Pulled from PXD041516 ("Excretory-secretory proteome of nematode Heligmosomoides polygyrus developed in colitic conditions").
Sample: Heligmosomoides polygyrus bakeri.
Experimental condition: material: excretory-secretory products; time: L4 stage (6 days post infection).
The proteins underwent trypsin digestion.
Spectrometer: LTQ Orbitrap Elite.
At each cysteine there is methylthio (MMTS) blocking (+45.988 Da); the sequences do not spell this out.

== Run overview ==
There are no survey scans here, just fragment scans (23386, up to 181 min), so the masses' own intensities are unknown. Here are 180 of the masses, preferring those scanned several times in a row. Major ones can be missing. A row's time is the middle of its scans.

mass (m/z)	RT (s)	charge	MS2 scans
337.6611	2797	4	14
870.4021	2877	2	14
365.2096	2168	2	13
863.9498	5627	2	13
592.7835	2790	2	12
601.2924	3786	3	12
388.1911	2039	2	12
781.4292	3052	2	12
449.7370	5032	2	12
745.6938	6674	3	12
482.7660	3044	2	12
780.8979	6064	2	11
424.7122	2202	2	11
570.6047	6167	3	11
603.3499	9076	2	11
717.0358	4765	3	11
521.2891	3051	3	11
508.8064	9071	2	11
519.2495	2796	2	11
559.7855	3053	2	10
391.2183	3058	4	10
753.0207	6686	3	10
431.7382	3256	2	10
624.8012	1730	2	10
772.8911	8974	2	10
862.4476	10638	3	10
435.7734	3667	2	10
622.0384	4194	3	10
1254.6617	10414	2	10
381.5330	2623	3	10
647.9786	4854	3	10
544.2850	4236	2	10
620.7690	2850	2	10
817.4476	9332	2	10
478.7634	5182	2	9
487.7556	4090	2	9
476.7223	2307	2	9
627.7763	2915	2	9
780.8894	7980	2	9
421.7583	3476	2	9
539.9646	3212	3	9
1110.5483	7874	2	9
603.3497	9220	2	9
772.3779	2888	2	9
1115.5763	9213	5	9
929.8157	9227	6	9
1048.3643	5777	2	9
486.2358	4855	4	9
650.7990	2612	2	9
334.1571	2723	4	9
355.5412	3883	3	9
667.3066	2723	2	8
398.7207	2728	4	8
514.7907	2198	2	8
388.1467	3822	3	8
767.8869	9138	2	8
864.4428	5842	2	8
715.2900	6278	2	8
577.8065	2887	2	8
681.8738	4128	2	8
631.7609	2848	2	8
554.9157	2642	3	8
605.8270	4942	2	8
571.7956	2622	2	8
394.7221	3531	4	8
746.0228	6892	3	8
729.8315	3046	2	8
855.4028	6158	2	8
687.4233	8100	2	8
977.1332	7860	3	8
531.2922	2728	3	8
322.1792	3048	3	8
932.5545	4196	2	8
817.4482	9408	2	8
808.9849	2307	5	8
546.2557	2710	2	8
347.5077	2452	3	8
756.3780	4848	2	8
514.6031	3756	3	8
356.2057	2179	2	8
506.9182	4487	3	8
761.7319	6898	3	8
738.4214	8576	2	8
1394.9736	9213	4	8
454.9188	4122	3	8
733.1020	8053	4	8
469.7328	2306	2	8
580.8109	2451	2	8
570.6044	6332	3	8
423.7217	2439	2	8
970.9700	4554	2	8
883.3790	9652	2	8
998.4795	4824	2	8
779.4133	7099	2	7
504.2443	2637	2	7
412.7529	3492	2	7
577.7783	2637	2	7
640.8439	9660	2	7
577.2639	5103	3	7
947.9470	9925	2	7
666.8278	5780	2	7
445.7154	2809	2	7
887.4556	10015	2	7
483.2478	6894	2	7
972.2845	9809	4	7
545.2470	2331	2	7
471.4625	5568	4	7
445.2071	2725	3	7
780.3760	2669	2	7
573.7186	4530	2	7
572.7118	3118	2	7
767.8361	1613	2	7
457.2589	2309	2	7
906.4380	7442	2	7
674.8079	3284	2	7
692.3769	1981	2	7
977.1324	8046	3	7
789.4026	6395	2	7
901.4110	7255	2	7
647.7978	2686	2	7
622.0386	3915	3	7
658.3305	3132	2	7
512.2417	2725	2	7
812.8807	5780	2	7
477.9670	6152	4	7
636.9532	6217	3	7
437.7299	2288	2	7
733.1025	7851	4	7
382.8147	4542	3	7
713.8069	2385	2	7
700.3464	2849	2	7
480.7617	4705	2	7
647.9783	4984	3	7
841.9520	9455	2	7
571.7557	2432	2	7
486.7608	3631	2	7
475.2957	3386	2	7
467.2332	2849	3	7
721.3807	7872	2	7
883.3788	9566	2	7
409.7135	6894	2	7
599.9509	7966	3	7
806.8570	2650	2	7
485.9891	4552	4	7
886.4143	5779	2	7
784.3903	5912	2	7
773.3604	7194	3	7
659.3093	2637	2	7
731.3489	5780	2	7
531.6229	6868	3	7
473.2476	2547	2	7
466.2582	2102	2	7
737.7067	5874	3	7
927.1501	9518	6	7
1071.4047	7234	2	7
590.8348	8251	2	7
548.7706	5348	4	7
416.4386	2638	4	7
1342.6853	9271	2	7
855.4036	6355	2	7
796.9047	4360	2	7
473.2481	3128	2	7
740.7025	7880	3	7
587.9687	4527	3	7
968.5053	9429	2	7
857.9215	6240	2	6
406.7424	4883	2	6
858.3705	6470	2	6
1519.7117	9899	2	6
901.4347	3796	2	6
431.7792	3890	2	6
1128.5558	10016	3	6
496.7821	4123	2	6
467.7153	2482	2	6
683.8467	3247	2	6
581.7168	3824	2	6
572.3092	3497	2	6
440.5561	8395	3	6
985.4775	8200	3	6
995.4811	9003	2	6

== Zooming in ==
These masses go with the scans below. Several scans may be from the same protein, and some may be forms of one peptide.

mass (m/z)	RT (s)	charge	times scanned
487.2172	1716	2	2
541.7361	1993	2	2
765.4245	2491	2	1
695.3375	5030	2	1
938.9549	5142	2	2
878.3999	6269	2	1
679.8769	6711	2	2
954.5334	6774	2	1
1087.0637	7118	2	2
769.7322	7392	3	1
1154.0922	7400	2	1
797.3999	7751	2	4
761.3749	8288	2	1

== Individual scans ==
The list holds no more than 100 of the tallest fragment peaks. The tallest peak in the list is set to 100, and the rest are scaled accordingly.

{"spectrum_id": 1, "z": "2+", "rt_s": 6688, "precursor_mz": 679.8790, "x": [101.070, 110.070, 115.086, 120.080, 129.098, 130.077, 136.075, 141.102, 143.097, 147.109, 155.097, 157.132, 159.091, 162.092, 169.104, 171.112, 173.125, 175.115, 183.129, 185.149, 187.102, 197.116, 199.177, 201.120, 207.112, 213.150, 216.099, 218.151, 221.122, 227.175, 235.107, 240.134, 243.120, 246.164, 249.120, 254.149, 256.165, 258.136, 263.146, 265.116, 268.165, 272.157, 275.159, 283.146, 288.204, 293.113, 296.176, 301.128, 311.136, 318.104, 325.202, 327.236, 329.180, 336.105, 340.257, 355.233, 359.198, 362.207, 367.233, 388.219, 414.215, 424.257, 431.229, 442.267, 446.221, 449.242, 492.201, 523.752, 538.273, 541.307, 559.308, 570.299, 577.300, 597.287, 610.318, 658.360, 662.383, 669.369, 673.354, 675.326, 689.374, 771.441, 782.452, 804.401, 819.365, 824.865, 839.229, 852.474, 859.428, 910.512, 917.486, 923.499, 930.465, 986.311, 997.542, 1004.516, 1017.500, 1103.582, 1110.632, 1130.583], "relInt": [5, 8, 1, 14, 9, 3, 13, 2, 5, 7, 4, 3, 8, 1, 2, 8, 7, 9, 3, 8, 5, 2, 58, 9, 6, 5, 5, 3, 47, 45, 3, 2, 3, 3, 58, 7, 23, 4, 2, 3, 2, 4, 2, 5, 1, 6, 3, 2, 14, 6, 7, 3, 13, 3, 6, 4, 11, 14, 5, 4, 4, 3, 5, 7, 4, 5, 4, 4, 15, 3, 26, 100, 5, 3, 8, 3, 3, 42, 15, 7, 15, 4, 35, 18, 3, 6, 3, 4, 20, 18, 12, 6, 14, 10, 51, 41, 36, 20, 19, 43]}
Peptide matches:
* TFLSQLVPNPSR - fairly confident, 90%
Ion assignments:
570.299  y5
249.120  b2
997.542  y9
669.369  y6
782.452  y7
1110.632  y10
910.512  y8
673.354  b6-NH3
362.207  b3
120.080  Imm-F
329.180  int. LSQ
442.267  int. LSQL
577.300  b5
101.070  Imm-Q
449.242  b4
431.229  b4-H2O
771.441  b7-H2O
424.257  int. LVPN

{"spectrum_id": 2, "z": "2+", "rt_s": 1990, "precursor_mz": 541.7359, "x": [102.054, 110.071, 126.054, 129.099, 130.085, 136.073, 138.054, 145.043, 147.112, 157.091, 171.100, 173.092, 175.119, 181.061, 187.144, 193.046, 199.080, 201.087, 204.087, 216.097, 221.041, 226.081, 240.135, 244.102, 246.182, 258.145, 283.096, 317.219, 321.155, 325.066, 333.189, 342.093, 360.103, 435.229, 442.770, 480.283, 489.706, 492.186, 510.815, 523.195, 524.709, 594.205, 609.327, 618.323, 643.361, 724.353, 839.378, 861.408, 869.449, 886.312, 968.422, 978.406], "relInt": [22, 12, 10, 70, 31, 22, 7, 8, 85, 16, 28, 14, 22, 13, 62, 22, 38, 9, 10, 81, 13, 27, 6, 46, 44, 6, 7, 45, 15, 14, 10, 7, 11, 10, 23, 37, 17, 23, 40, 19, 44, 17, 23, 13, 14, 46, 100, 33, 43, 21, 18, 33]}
Peptide matches:
* NEDDEYAVK - confident, 99%
Ion assignments:
839.378  y7
147.112  y1
216.097  a2
724.353  y6
317.219  y3
246.182  y2
480.283  y4
130.085  y1-NH3
226.081  b2-H2O
609.327  y5
102.054  Imm-E
968.422  y8
360.103  int. EDD
342.093  b3-NH3

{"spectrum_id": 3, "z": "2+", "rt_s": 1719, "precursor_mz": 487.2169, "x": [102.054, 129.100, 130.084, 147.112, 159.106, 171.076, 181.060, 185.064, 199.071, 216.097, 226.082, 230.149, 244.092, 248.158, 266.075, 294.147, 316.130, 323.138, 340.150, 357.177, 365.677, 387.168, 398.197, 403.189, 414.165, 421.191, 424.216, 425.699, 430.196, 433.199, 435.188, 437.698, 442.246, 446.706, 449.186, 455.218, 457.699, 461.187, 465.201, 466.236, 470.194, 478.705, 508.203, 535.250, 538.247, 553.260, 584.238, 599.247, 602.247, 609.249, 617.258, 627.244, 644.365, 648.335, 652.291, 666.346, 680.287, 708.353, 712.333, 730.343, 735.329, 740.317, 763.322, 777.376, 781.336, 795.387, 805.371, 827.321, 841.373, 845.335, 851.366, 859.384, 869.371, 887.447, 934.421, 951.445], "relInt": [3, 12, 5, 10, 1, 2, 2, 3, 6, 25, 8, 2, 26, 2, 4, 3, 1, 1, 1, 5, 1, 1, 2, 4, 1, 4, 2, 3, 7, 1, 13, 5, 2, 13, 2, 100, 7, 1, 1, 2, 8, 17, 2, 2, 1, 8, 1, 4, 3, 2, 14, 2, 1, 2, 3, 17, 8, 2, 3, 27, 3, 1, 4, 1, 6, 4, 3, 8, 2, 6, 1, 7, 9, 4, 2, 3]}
Peptide matches: unassigned

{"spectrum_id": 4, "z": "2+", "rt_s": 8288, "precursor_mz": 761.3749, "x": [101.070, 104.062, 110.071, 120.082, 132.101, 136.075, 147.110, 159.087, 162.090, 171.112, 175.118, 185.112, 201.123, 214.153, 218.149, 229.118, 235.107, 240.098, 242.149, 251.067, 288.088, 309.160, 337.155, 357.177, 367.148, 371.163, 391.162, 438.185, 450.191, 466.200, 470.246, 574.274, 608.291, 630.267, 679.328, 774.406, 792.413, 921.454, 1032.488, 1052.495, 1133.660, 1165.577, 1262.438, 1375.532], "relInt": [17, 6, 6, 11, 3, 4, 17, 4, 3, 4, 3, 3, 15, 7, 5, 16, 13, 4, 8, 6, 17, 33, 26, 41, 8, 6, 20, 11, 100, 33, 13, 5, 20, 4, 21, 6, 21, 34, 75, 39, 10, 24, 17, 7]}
Peptide matches:
* VEQLMELAGLACAK - confident, 99%
Ion assignments:
357.177  b3
1052.495  y10
921.454  y9
1165.577  y11
679.328  y7
792.413  y8
608.291  y6
147.110  y1
101.070  Imm-Q
229.118  b2
201.123  a2
438.185  y4
367.148  y3
242.149  int. LAG
218.149  y2

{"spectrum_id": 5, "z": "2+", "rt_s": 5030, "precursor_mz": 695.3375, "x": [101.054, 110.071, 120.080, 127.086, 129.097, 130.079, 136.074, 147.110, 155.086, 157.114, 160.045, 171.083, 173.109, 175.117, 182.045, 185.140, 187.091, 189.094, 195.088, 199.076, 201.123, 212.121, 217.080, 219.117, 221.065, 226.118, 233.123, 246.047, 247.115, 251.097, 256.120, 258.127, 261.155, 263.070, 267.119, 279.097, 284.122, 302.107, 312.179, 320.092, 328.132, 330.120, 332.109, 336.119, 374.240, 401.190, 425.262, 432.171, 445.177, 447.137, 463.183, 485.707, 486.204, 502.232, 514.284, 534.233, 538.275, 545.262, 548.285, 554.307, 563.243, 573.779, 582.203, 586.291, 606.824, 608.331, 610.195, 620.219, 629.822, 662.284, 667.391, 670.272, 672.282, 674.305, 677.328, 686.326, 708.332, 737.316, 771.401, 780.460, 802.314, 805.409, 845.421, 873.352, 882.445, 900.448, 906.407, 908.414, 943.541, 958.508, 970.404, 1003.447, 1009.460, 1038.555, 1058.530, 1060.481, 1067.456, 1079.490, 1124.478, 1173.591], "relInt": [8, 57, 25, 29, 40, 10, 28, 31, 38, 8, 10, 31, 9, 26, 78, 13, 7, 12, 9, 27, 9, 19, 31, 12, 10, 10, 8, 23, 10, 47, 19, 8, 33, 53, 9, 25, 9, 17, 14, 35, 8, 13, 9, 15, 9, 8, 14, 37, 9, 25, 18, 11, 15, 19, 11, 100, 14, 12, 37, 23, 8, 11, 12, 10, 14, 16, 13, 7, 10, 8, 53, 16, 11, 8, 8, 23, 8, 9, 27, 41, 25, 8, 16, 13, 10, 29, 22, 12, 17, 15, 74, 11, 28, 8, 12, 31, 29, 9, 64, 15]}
Peptide matches:
* TDDDYILELHR - confident, 99%
Ion assignments:
110.071  Imm-H
667.391  y5
780.460  y6
1060.481  b9-H2O
217.080  b2
136.074  Imm-Y
175.117  y1
447.137  b4
554.307  y4
686.326  parent-H2O^2
943.541  y7
1173.591  y9
312.179  y2
425.262  y3
610.195  b5
582.203  a5
332.109  b3

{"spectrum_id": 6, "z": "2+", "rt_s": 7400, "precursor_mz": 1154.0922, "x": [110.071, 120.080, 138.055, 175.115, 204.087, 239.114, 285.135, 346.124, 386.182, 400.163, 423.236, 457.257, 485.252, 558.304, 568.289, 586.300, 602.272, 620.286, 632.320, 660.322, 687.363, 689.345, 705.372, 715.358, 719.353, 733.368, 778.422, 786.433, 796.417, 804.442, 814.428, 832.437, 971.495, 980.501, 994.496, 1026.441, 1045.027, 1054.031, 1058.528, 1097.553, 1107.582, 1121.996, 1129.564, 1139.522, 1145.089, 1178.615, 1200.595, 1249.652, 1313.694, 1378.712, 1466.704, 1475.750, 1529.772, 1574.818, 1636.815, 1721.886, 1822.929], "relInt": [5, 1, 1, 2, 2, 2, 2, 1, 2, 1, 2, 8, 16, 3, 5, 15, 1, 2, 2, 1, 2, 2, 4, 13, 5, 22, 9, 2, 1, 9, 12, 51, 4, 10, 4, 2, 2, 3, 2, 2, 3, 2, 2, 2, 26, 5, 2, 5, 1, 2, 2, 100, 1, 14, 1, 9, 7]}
Peptide matches:
* ISFHTFVPEAAITDQQVFTR - confident, 99%
Ion assignments:
1475.750  y13
832.437  b7
1145.089  parent-H2O^2
733.368  b6
485.252  b4
586.300  b5
1574.818  y14
715.358  b6-H2O
814.428  b7-H2O
980.501  y17^2
1721.886  y15
804.442  a7
778.422  y6
457.257  a4
1822.929  y16
568.289  b5-H2O
110.071  Imm-H
1178.615  y10
1249.652  y11
994.496  y8
705.372  a6
971.495  y17-H2O^2
1107.582  y9
1054.031  y18^2
558.304  a5
1097.553  y19^2
386.182  int. FHT
1129.564  b10
239.114  int. HT
423.236  y3
1058.528  b9
1200.595  b11
1378.712  y12
285.135  int. FH
1045.027  y18-H2O^2
1529.772  b14
1313.694  b12
120.080  Imm-F

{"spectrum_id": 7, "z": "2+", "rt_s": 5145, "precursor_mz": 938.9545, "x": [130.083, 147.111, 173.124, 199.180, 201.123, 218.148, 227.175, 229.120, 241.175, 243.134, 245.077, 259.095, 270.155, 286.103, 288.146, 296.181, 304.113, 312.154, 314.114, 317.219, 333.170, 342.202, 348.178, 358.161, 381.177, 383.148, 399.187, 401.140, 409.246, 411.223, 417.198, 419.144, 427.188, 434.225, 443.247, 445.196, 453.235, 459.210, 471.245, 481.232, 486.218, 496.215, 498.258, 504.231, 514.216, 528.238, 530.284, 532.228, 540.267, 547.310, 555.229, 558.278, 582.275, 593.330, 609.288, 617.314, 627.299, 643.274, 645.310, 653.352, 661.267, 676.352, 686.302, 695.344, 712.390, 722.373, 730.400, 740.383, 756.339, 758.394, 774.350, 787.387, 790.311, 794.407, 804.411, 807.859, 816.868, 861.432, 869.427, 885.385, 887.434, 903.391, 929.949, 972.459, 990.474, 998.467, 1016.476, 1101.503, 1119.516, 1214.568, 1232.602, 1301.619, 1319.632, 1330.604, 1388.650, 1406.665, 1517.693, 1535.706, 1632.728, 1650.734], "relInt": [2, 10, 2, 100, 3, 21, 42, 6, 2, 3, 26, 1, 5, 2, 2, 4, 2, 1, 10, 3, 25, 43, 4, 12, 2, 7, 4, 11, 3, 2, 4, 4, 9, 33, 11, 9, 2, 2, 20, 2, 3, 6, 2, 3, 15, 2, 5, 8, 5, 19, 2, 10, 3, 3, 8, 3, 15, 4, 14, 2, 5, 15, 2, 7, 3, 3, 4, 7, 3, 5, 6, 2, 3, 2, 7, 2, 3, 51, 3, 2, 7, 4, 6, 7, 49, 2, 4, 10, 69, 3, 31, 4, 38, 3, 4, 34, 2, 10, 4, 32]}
Peptide matches:
* LIDESSLEEGQELTDAK - confident, 99%
Ion assignments:
199.180  a2
1119.516  y10
861.432  y8
990.474  y9
342.202  b3
227.175  b2
1319.632  y12
1406.665  y13
434.225  y4
1650.734  y15
1232.602  y11
245.077  int. DE
218.148  y2
471.245  b4
547.310  y5
627.299  b6-H2O
676.352  y6
645.310  b6
358.161  int. IDE
1101.503  y10-H2O
558.278  b5
1535.706  y14
147.111  y1
445.196  int. IDES
740.383  b7-H2O
887.434  b8
972.459  y9-H2O
804.411  y7
929.949  parent-H2O^2
229.120  int. ID
530.284  y5-NH3
540.267  b5-H2O
758.394  b7
1016.476  b9
419.144  int. DESS
1632.728  y15-H2O
1301.619  y12-H2O
417.198  y4-NH3
730.400  a7
1388.650  y13-H2O
617.314  a6
201.123  y2-NH3
816.868  y15-H2O^2
1330.604  b12
869.427  b8-H2O
243.134  int. LE
1517.693  y14-H2O
787.387  y7-NH3
453.235  b4-H2O
304.113  int. ESS
286.103  int. ESS-H2O
998.467  b9-H2O
459.210  int. SLEE

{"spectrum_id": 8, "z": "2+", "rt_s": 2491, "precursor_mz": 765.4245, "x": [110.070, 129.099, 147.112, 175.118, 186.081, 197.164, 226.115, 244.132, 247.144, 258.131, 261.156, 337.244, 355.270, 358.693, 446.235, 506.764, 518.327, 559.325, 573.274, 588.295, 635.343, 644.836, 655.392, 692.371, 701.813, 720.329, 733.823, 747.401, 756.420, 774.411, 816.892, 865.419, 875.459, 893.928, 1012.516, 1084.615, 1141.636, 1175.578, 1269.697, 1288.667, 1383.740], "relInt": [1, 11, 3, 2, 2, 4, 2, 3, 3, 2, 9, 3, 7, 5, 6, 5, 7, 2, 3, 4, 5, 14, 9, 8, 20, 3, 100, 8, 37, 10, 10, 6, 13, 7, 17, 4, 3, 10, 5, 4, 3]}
Peptide matches:
* KLLYHTGGTLGQNK - confident, 99%
Ion assignments:
756.420  parent-H2O^2
1012.516  y10
644.836  y12^2
875.459  y9
1175.578  y11
774.411  y8
655.392  b5
261.156  y2
692.371  b13^2
355.270  b3
446.235  y4
1269.697  b12
506.764  y10^2
1288.667  y12
1084.615  b10
588.295  y11^2
147.112  y1
244.132  y2-NH3
1141.636  b11
1383.740  b13
559.325  y5
110.070  Imm-H

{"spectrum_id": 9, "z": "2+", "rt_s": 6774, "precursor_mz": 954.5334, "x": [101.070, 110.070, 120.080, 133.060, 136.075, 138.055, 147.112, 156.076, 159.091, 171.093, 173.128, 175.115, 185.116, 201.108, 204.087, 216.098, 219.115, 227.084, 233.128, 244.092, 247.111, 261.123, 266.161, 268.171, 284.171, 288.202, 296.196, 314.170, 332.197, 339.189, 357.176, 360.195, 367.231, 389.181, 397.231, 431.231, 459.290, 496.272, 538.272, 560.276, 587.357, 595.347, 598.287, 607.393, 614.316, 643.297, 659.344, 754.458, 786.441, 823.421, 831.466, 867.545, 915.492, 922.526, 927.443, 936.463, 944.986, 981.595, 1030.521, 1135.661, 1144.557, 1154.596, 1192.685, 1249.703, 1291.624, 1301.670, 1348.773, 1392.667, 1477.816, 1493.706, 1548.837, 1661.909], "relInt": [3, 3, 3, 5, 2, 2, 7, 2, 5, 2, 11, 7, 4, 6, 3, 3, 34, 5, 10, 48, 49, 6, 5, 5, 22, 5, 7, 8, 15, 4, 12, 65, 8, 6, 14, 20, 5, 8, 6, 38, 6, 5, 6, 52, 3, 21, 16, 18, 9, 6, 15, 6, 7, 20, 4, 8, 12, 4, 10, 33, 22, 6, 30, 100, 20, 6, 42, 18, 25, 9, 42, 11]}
Peptide matches:
* M(ox)VIAEVGGPGNLFPIIHK - fairly confident, 90%
Ion assignments:
1249.703  y12
360.195  b3
607.393  y5
247.111  b2
1348.773  y13
1548.837  y15
560.276  b5
219.115  a2
1135.661  y10
1192.685  y11
1477.816  y14
284.171  y2
431.231  b4
922.526  parent-CH4SO^2
754.458  y6
659.344  b6
831.466  y16^2
332.197  a3
357.176  int. AEVG
314.170  int. IAE
367.231  b4-CH4SO
147.112  y1
296.196  b3-CH4SO
867.545  y7
1154.596  b12
595.347  b6-CH4SO
266.161  y2-H2O
981.595  y8
110.070  Imm-H
120.080  Imm-F

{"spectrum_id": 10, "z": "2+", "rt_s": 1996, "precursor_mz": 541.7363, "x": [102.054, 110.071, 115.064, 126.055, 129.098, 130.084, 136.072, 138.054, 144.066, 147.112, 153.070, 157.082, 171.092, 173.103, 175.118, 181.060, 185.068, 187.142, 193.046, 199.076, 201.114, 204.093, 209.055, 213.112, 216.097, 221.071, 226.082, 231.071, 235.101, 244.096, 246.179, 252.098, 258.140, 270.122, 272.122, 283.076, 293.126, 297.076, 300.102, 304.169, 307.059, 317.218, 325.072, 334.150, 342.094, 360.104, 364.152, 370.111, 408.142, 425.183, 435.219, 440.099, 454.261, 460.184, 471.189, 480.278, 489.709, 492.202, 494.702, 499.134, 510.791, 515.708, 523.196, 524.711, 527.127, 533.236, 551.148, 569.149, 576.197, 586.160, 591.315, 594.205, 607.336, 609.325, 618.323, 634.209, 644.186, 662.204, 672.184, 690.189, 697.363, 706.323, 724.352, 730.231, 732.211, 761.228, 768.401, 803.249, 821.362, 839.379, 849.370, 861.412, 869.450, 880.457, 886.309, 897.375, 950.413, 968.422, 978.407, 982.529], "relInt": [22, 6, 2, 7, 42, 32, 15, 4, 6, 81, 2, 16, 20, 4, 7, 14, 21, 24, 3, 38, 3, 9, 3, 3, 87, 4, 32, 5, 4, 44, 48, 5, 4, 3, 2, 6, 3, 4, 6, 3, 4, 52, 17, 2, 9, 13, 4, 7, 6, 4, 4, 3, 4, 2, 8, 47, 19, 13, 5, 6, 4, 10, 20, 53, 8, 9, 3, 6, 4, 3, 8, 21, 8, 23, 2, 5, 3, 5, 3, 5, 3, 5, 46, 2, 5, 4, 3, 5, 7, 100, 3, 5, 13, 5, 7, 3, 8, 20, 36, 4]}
Same precursor as scan 2 and at about the same time. Recurring here: that scan's y1, y2, y3, y4, y5, y6, y7 and y8.
Peptide matches:
* NEDDEYAVK - confident, 99%
Ion assignments:
839.379  y7
216.097  a2
147.112  y1
317.218  y3
246.179  y2
480.278  y4
724.352  y6
244.096  b2
226.082  b2-H2O
609.325  y5
102.054  Imm-E
968.422  y8
360.104  int. EDD
342.094  b3-NH3
950.413  y8-H2O
591.315  y5-H2O
821.362  y7-H2O
408.142  int. DEY
364.152  int. EYA
586.160  b5-NH3

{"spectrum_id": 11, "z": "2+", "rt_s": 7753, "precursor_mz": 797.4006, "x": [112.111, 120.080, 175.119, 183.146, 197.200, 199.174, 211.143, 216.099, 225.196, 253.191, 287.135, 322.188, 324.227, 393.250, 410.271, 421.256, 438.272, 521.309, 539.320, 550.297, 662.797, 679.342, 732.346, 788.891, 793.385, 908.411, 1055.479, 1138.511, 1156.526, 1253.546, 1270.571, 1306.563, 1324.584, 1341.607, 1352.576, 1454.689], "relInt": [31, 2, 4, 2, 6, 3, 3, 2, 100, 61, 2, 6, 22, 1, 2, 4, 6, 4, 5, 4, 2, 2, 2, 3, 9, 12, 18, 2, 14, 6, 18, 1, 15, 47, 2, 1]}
Peptide matches: unidentified

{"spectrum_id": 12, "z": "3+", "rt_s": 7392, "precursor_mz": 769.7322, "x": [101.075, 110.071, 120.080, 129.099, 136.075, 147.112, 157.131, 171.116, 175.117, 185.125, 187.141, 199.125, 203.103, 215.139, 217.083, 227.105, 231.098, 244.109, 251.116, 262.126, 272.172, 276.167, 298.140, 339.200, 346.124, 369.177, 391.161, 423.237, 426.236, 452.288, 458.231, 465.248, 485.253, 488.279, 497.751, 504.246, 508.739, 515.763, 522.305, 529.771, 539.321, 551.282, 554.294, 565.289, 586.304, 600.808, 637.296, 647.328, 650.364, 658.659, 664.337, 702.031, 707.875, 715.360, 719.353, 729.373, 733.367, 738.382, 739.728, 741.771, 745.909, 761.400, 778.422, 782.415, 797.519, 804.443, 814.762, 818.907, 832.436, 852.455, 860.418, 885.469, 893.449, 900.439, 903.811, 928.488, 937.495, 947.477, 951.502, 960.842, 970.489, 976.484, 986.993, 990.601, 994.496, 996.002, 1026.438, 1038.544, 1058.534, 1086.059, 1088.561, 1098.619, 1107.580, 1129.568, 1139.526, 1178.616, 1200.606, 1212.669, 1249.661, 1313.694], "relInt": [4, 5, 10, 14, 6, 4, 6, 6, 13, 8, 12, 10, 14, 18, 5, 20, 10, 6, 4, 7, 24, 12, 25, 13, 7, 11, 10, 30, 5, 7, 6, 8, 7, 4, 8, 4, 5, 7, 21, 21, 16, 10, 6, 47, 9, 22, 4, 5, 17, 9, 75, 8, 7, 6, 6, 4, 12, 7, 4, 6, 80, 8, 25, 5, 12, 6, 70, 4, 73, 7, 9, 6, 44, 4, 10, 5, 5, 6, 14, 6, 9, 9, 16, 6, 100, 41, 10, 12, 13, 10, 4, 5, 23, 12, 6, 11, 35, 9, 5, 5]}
The same neutral mass as scan 6, at another charge and at about the same time. Shared peaks include scan 6's b11, b12, y3, y6, y8, y9, y10 and y11.
Peptide matches:
* ISFHTFVPEAAITDQQVFTR - confident, 99%
Ion assignments:
994.496  y8
832.436  b7
565.289  b10^2
893.449  y7
1200.606  b11
423.237  y3
298.140  int. PEA
778.422  y6
1107.580  y9
600.808  b11^2
522.305  y4
529.771  b9^2
215.139  int. IT
650.364  y5
1058.534  b9
175.117  y1
1129.568  b10
733.367  b6
276.167  y2
369.177  int. PEAA
1178.616  y10
120.080  Imm-F
976.484  y8-H2O
586.304  b5
465.248  b8^2
761.400  y6-NH3
497.751  y8^2
738.382  y13^2
707.875  b13^2
485.253  b4
715.360  b6-H2O
554.294  y9^2
804.443  a7
1313.694  b12
1249.661  y11
110.071  Imm-H
217.083  int. TD
729.373  y13-H2O^2

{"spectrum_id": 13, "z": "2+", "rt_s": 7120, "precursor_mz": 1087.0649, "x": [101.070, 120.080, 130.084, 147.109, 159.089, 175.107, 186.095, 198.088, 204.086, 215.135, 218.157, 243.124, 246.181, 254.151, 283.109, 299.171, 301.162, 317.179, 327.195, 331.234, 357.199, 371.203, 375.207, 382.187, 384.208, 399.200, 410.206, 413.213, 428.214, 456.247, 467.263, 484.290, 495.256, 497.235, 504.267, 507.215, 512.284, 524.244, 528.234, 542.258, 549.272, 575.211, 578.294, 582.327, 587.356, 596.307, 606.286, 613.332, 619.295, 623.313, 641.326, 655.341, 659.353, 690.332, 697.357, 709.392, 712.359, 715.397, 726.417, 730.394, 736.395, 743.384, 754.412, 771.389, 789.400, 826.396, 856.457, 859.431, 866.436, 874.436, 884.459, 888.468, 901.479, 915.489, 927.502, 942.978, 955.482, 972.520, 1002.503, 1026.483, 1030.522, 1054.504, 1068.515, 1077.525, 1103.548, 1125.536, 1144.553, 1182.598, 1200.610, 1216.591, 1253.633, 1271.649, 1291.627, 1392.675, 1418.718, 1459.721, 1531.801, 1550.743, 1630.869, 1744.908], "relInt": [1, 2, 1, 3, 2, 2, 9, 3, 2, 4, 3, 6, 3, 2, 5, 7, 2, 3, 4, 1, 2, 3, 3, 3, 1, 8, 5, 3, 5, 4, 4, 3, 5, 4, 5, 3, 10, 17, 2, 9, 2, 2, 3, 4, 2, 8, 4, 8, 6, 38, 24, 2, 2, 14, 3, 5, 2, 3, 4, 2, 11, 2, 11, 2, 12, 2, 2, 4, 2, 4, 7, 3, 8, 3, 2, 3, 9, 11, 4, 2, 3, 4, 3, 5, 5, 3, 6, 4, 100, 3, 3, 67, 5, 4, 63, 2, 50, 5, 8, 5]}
Peptide matches:
* ELGQNVLFAPTNVVADEEVK with an M+1 precursor - confident, 99%
Ion assignments:
1200.610  y11
1271.649  y12
1418.718  y13
1531.801  y14
623.313  b6-H2O
641.326  b6
524.244  b5-H2O
690.332  y6
789.400  y7
754.412  b7
972.520  b9
736.395  b7-H2O
542.258  b5
955.482  b9-NH3
399.200  int. GQNV
901.479  b8
1630.869  y15
613.332  a6
884.459  b8-NH3
299.171  int. LGQ
619.295  y5
428.214  b4
410.206  b4-H2O
504.267  y4
1744.908  y16
726.417  a7
1182.598  y11-H2O
1002.503  y9
582.327  int. PTNVVA
888.468  y8
413.213  int. LGQN
246.181  y2
1253.633  y12-H2O
771.389  y7-H2O
120.080  Imm-F
101.070  Imm-Q
130.084  y1-NH3

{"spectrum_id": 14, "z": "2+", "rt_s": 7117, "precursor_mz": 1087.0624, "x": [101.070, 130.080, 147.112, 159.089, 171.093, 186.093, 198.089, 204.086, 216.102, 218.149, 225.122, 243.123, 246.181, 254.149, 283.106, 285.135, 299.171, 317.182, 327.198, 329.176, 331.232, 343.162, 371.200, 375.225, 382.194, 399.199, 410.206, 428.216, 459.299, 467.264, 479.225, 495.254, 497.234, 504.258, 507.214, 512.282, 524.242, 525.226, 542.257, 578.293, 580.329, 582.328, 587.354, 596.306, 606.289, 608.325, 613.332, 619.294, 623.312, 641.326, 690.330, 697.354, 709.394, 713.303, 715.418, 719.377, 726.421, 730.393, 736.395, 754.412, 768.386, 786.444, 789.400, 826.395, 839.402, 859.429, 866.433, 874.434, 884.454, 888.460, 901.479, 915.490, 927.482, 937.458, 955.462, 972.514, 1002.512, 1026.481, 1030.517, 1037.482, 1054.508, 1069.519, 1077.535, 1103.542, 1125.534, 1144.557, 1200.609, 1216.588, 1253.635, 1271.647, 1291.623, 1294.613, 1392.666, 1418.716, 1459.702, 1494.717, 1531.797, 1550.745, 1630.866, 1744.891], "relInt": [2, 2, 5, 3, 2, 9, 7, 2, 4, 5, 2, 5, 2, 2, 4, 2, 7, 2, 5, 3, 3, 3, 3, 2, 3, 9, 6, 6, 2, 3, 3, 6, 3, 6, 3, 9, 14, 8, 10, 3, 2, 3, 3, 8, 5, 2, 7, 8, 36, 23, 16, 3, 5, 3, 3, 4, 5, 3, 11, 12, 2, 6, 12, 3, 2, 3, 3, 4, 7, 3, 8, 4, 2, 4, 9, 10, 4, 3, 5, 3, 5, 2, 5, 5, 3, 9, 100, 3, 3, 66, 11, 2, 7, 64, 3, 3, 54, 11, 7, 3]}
Peptide matches:
* ELGQNVLFAPTNVVADEEVK with an M+1 precursor - confident, 99%
Ion assignments:
1200.609  y11
1271.647  y12
1418.716  y13
1531.797  y14
623.312  b6-H2O
641.326  b6
690.330  y6
524.242  b5-H2O
789.400  y7
754.412  b7
736.395  b7-H2O
972.514  b9
542.257  b5
399.199  int. GQNV
525.226  b5-NH3
619.294  y5
901.479  b8
613.332  a6
1630.866  y15
884.454  b8-NH3
299.171  int. LGQ
410.206  b4-H2O
428.216  b4
147.112  y1
1002.512  y9
1253.635  y12-H2O
1744.891  y16
888.460  y8
582.328  int. PTNVVA
225.122  b2-H2O
246.181  y2
375.225  y3
101.070  Imm-Q

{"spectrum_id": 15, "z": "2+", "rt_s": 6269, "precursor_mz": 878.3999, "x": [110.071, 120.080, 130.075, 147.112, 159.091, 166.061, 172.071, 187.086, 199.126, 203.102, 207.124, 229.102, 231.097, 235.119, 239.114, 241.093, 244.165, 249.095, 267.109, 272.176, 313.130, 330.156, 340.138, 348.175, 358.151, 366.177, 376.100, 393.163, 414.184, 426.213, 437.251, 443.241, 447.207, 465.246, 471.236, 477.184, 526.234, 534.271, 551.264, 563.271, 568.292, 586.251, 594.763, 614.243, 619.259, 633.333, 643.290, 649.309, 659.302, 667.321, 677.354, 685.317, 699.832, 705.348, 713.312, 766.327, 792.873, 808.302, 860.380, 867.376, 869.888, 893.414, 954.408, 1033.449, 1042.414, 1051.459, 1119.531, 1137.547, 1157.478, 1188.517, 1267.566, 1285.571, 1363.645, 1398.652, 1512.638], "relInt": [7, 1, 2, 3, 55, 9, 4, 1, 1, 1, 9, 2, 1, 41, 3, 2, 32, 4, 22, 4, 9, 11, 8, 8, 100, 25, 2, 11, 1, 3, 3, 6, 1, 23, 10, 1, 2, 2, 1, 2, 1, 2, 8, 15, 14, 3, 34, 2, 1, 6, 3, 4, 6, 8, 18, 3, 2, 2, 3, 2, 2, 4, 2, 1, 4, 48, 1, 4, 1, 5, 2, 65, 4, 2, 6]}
Peptide matches:
* GNWIPHPSTFPECPK - confident, 99%
Ion assignments:
358.151  b3
1285.571  y11
159.091  Imm-W
1051.459  y9
235.119  int. PH
643.290  y11^2
244.165  y2
619.259  y5
393.163  y3
330.156  a3
471.236  b4
207.124  int. PH-CO
340.138  b3-H2O
594.763  y10^2
705.348  b6
110.071  Imm-H
1512.638  b13
667.321  int. PHPSTF
699.832  y12^2
443.241  a4
1188.517  y10
172.071  b2
1137.547  b10
1363.645  b12
147.112  y1
766.327  y6
677.354  a6
792.873  y13^2
869.888  parent-NH3^2
954.408  y8
1267.566  y11-H2O
586.251  y10-NH3^2
1398.652  y12
867.376  y7
376.100  int. PEC
526.234  y9^2
568.292  b5
659.302  int. PSTFPE
1033.449  y9-H2O
1119.531  b10-H2O
120.080  Imm-F
551.264  b5-NH3

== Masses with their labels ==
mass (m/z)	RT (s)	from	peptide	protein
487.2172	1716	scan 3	no label	-
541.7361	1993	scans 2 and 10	NEDDEYAVK	Tubulin-specific chaperone A (A0A183FYV8)
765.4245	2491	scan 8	KLLYHTGGTLGQNK	Sushi domain-containing protein (A0A183FDI6)
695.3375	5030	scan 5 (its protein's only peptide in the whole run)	TDDDYILELHR	Lipase (A0A3P8DA25) (rests on one peptide)
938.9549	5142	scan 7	LIDESSLEEGQELTDAK	Tubulin-specific chaperone A (A0A183FYV8)
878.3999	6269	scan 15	GNWIPHPSTFPECPK	Sushi domain-containing protein (A0A183FDI6)
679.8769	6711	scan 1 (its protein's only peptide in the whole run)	TFLSQLVPNPSR	3-hydroxyacyl-CoA dehydrogenase type-2 (A0A183FLJ7) (rests on one peptide)
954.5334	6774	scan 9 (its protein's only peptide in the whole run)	M(ox)VIAEVGGPGNLFPIIHK	DUF1907 domain-containing protein (A0A183GN12) (rests on one peptide)
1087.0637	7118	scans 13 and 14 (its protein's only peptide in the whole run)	ELGQNVLFAPTNVVADEEVK with an M+1 precursor	3-hydroxyacyl-CoA dehydrogenase type-2 (A0A183FLJ7) (rests on one peptide)
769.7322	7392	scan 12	ISFHTFVPEAAITDQQVFTR	Peptidase_M13 domain-containing protein (A0A3P8C7K1)
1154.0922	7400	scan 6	ISFHTFVPEAAITDQQVFTR	Peptidase_M13 domain-containing protein (A0A3P8C7K1)
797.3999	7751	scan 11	no label	-
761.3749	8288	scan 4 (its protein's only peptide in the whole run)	VEQLMELAGLACAK	NAD(P)H-hydrate epimerase (A0A183FEC8) (rests on one peptide)

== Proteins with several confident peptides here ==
- Scans 1, 13 and 14: 2 peptides of 3-hydroxyacyl-CoA dehydrogenase type-2 (HPBE_LOCUS8143, A0A183FLJ7). These scans cover residues 52-71 and 214-225 of its 260 residues.
- Scans 2, 7 and 10: 2 peptides of Tubulin-specific chaperone A (HPBE_LOCUS13874, A0A183FYV8). These scans cover residues 47-55 and 90-106 of its 118 residues.
- Scans 8 and 15: 2 peptides of Sushi domain-containing protein (HPBE_LOCUS4313, A0A183FDI6). These scans cover residues 71-85 and 99-112 of its 156 residues.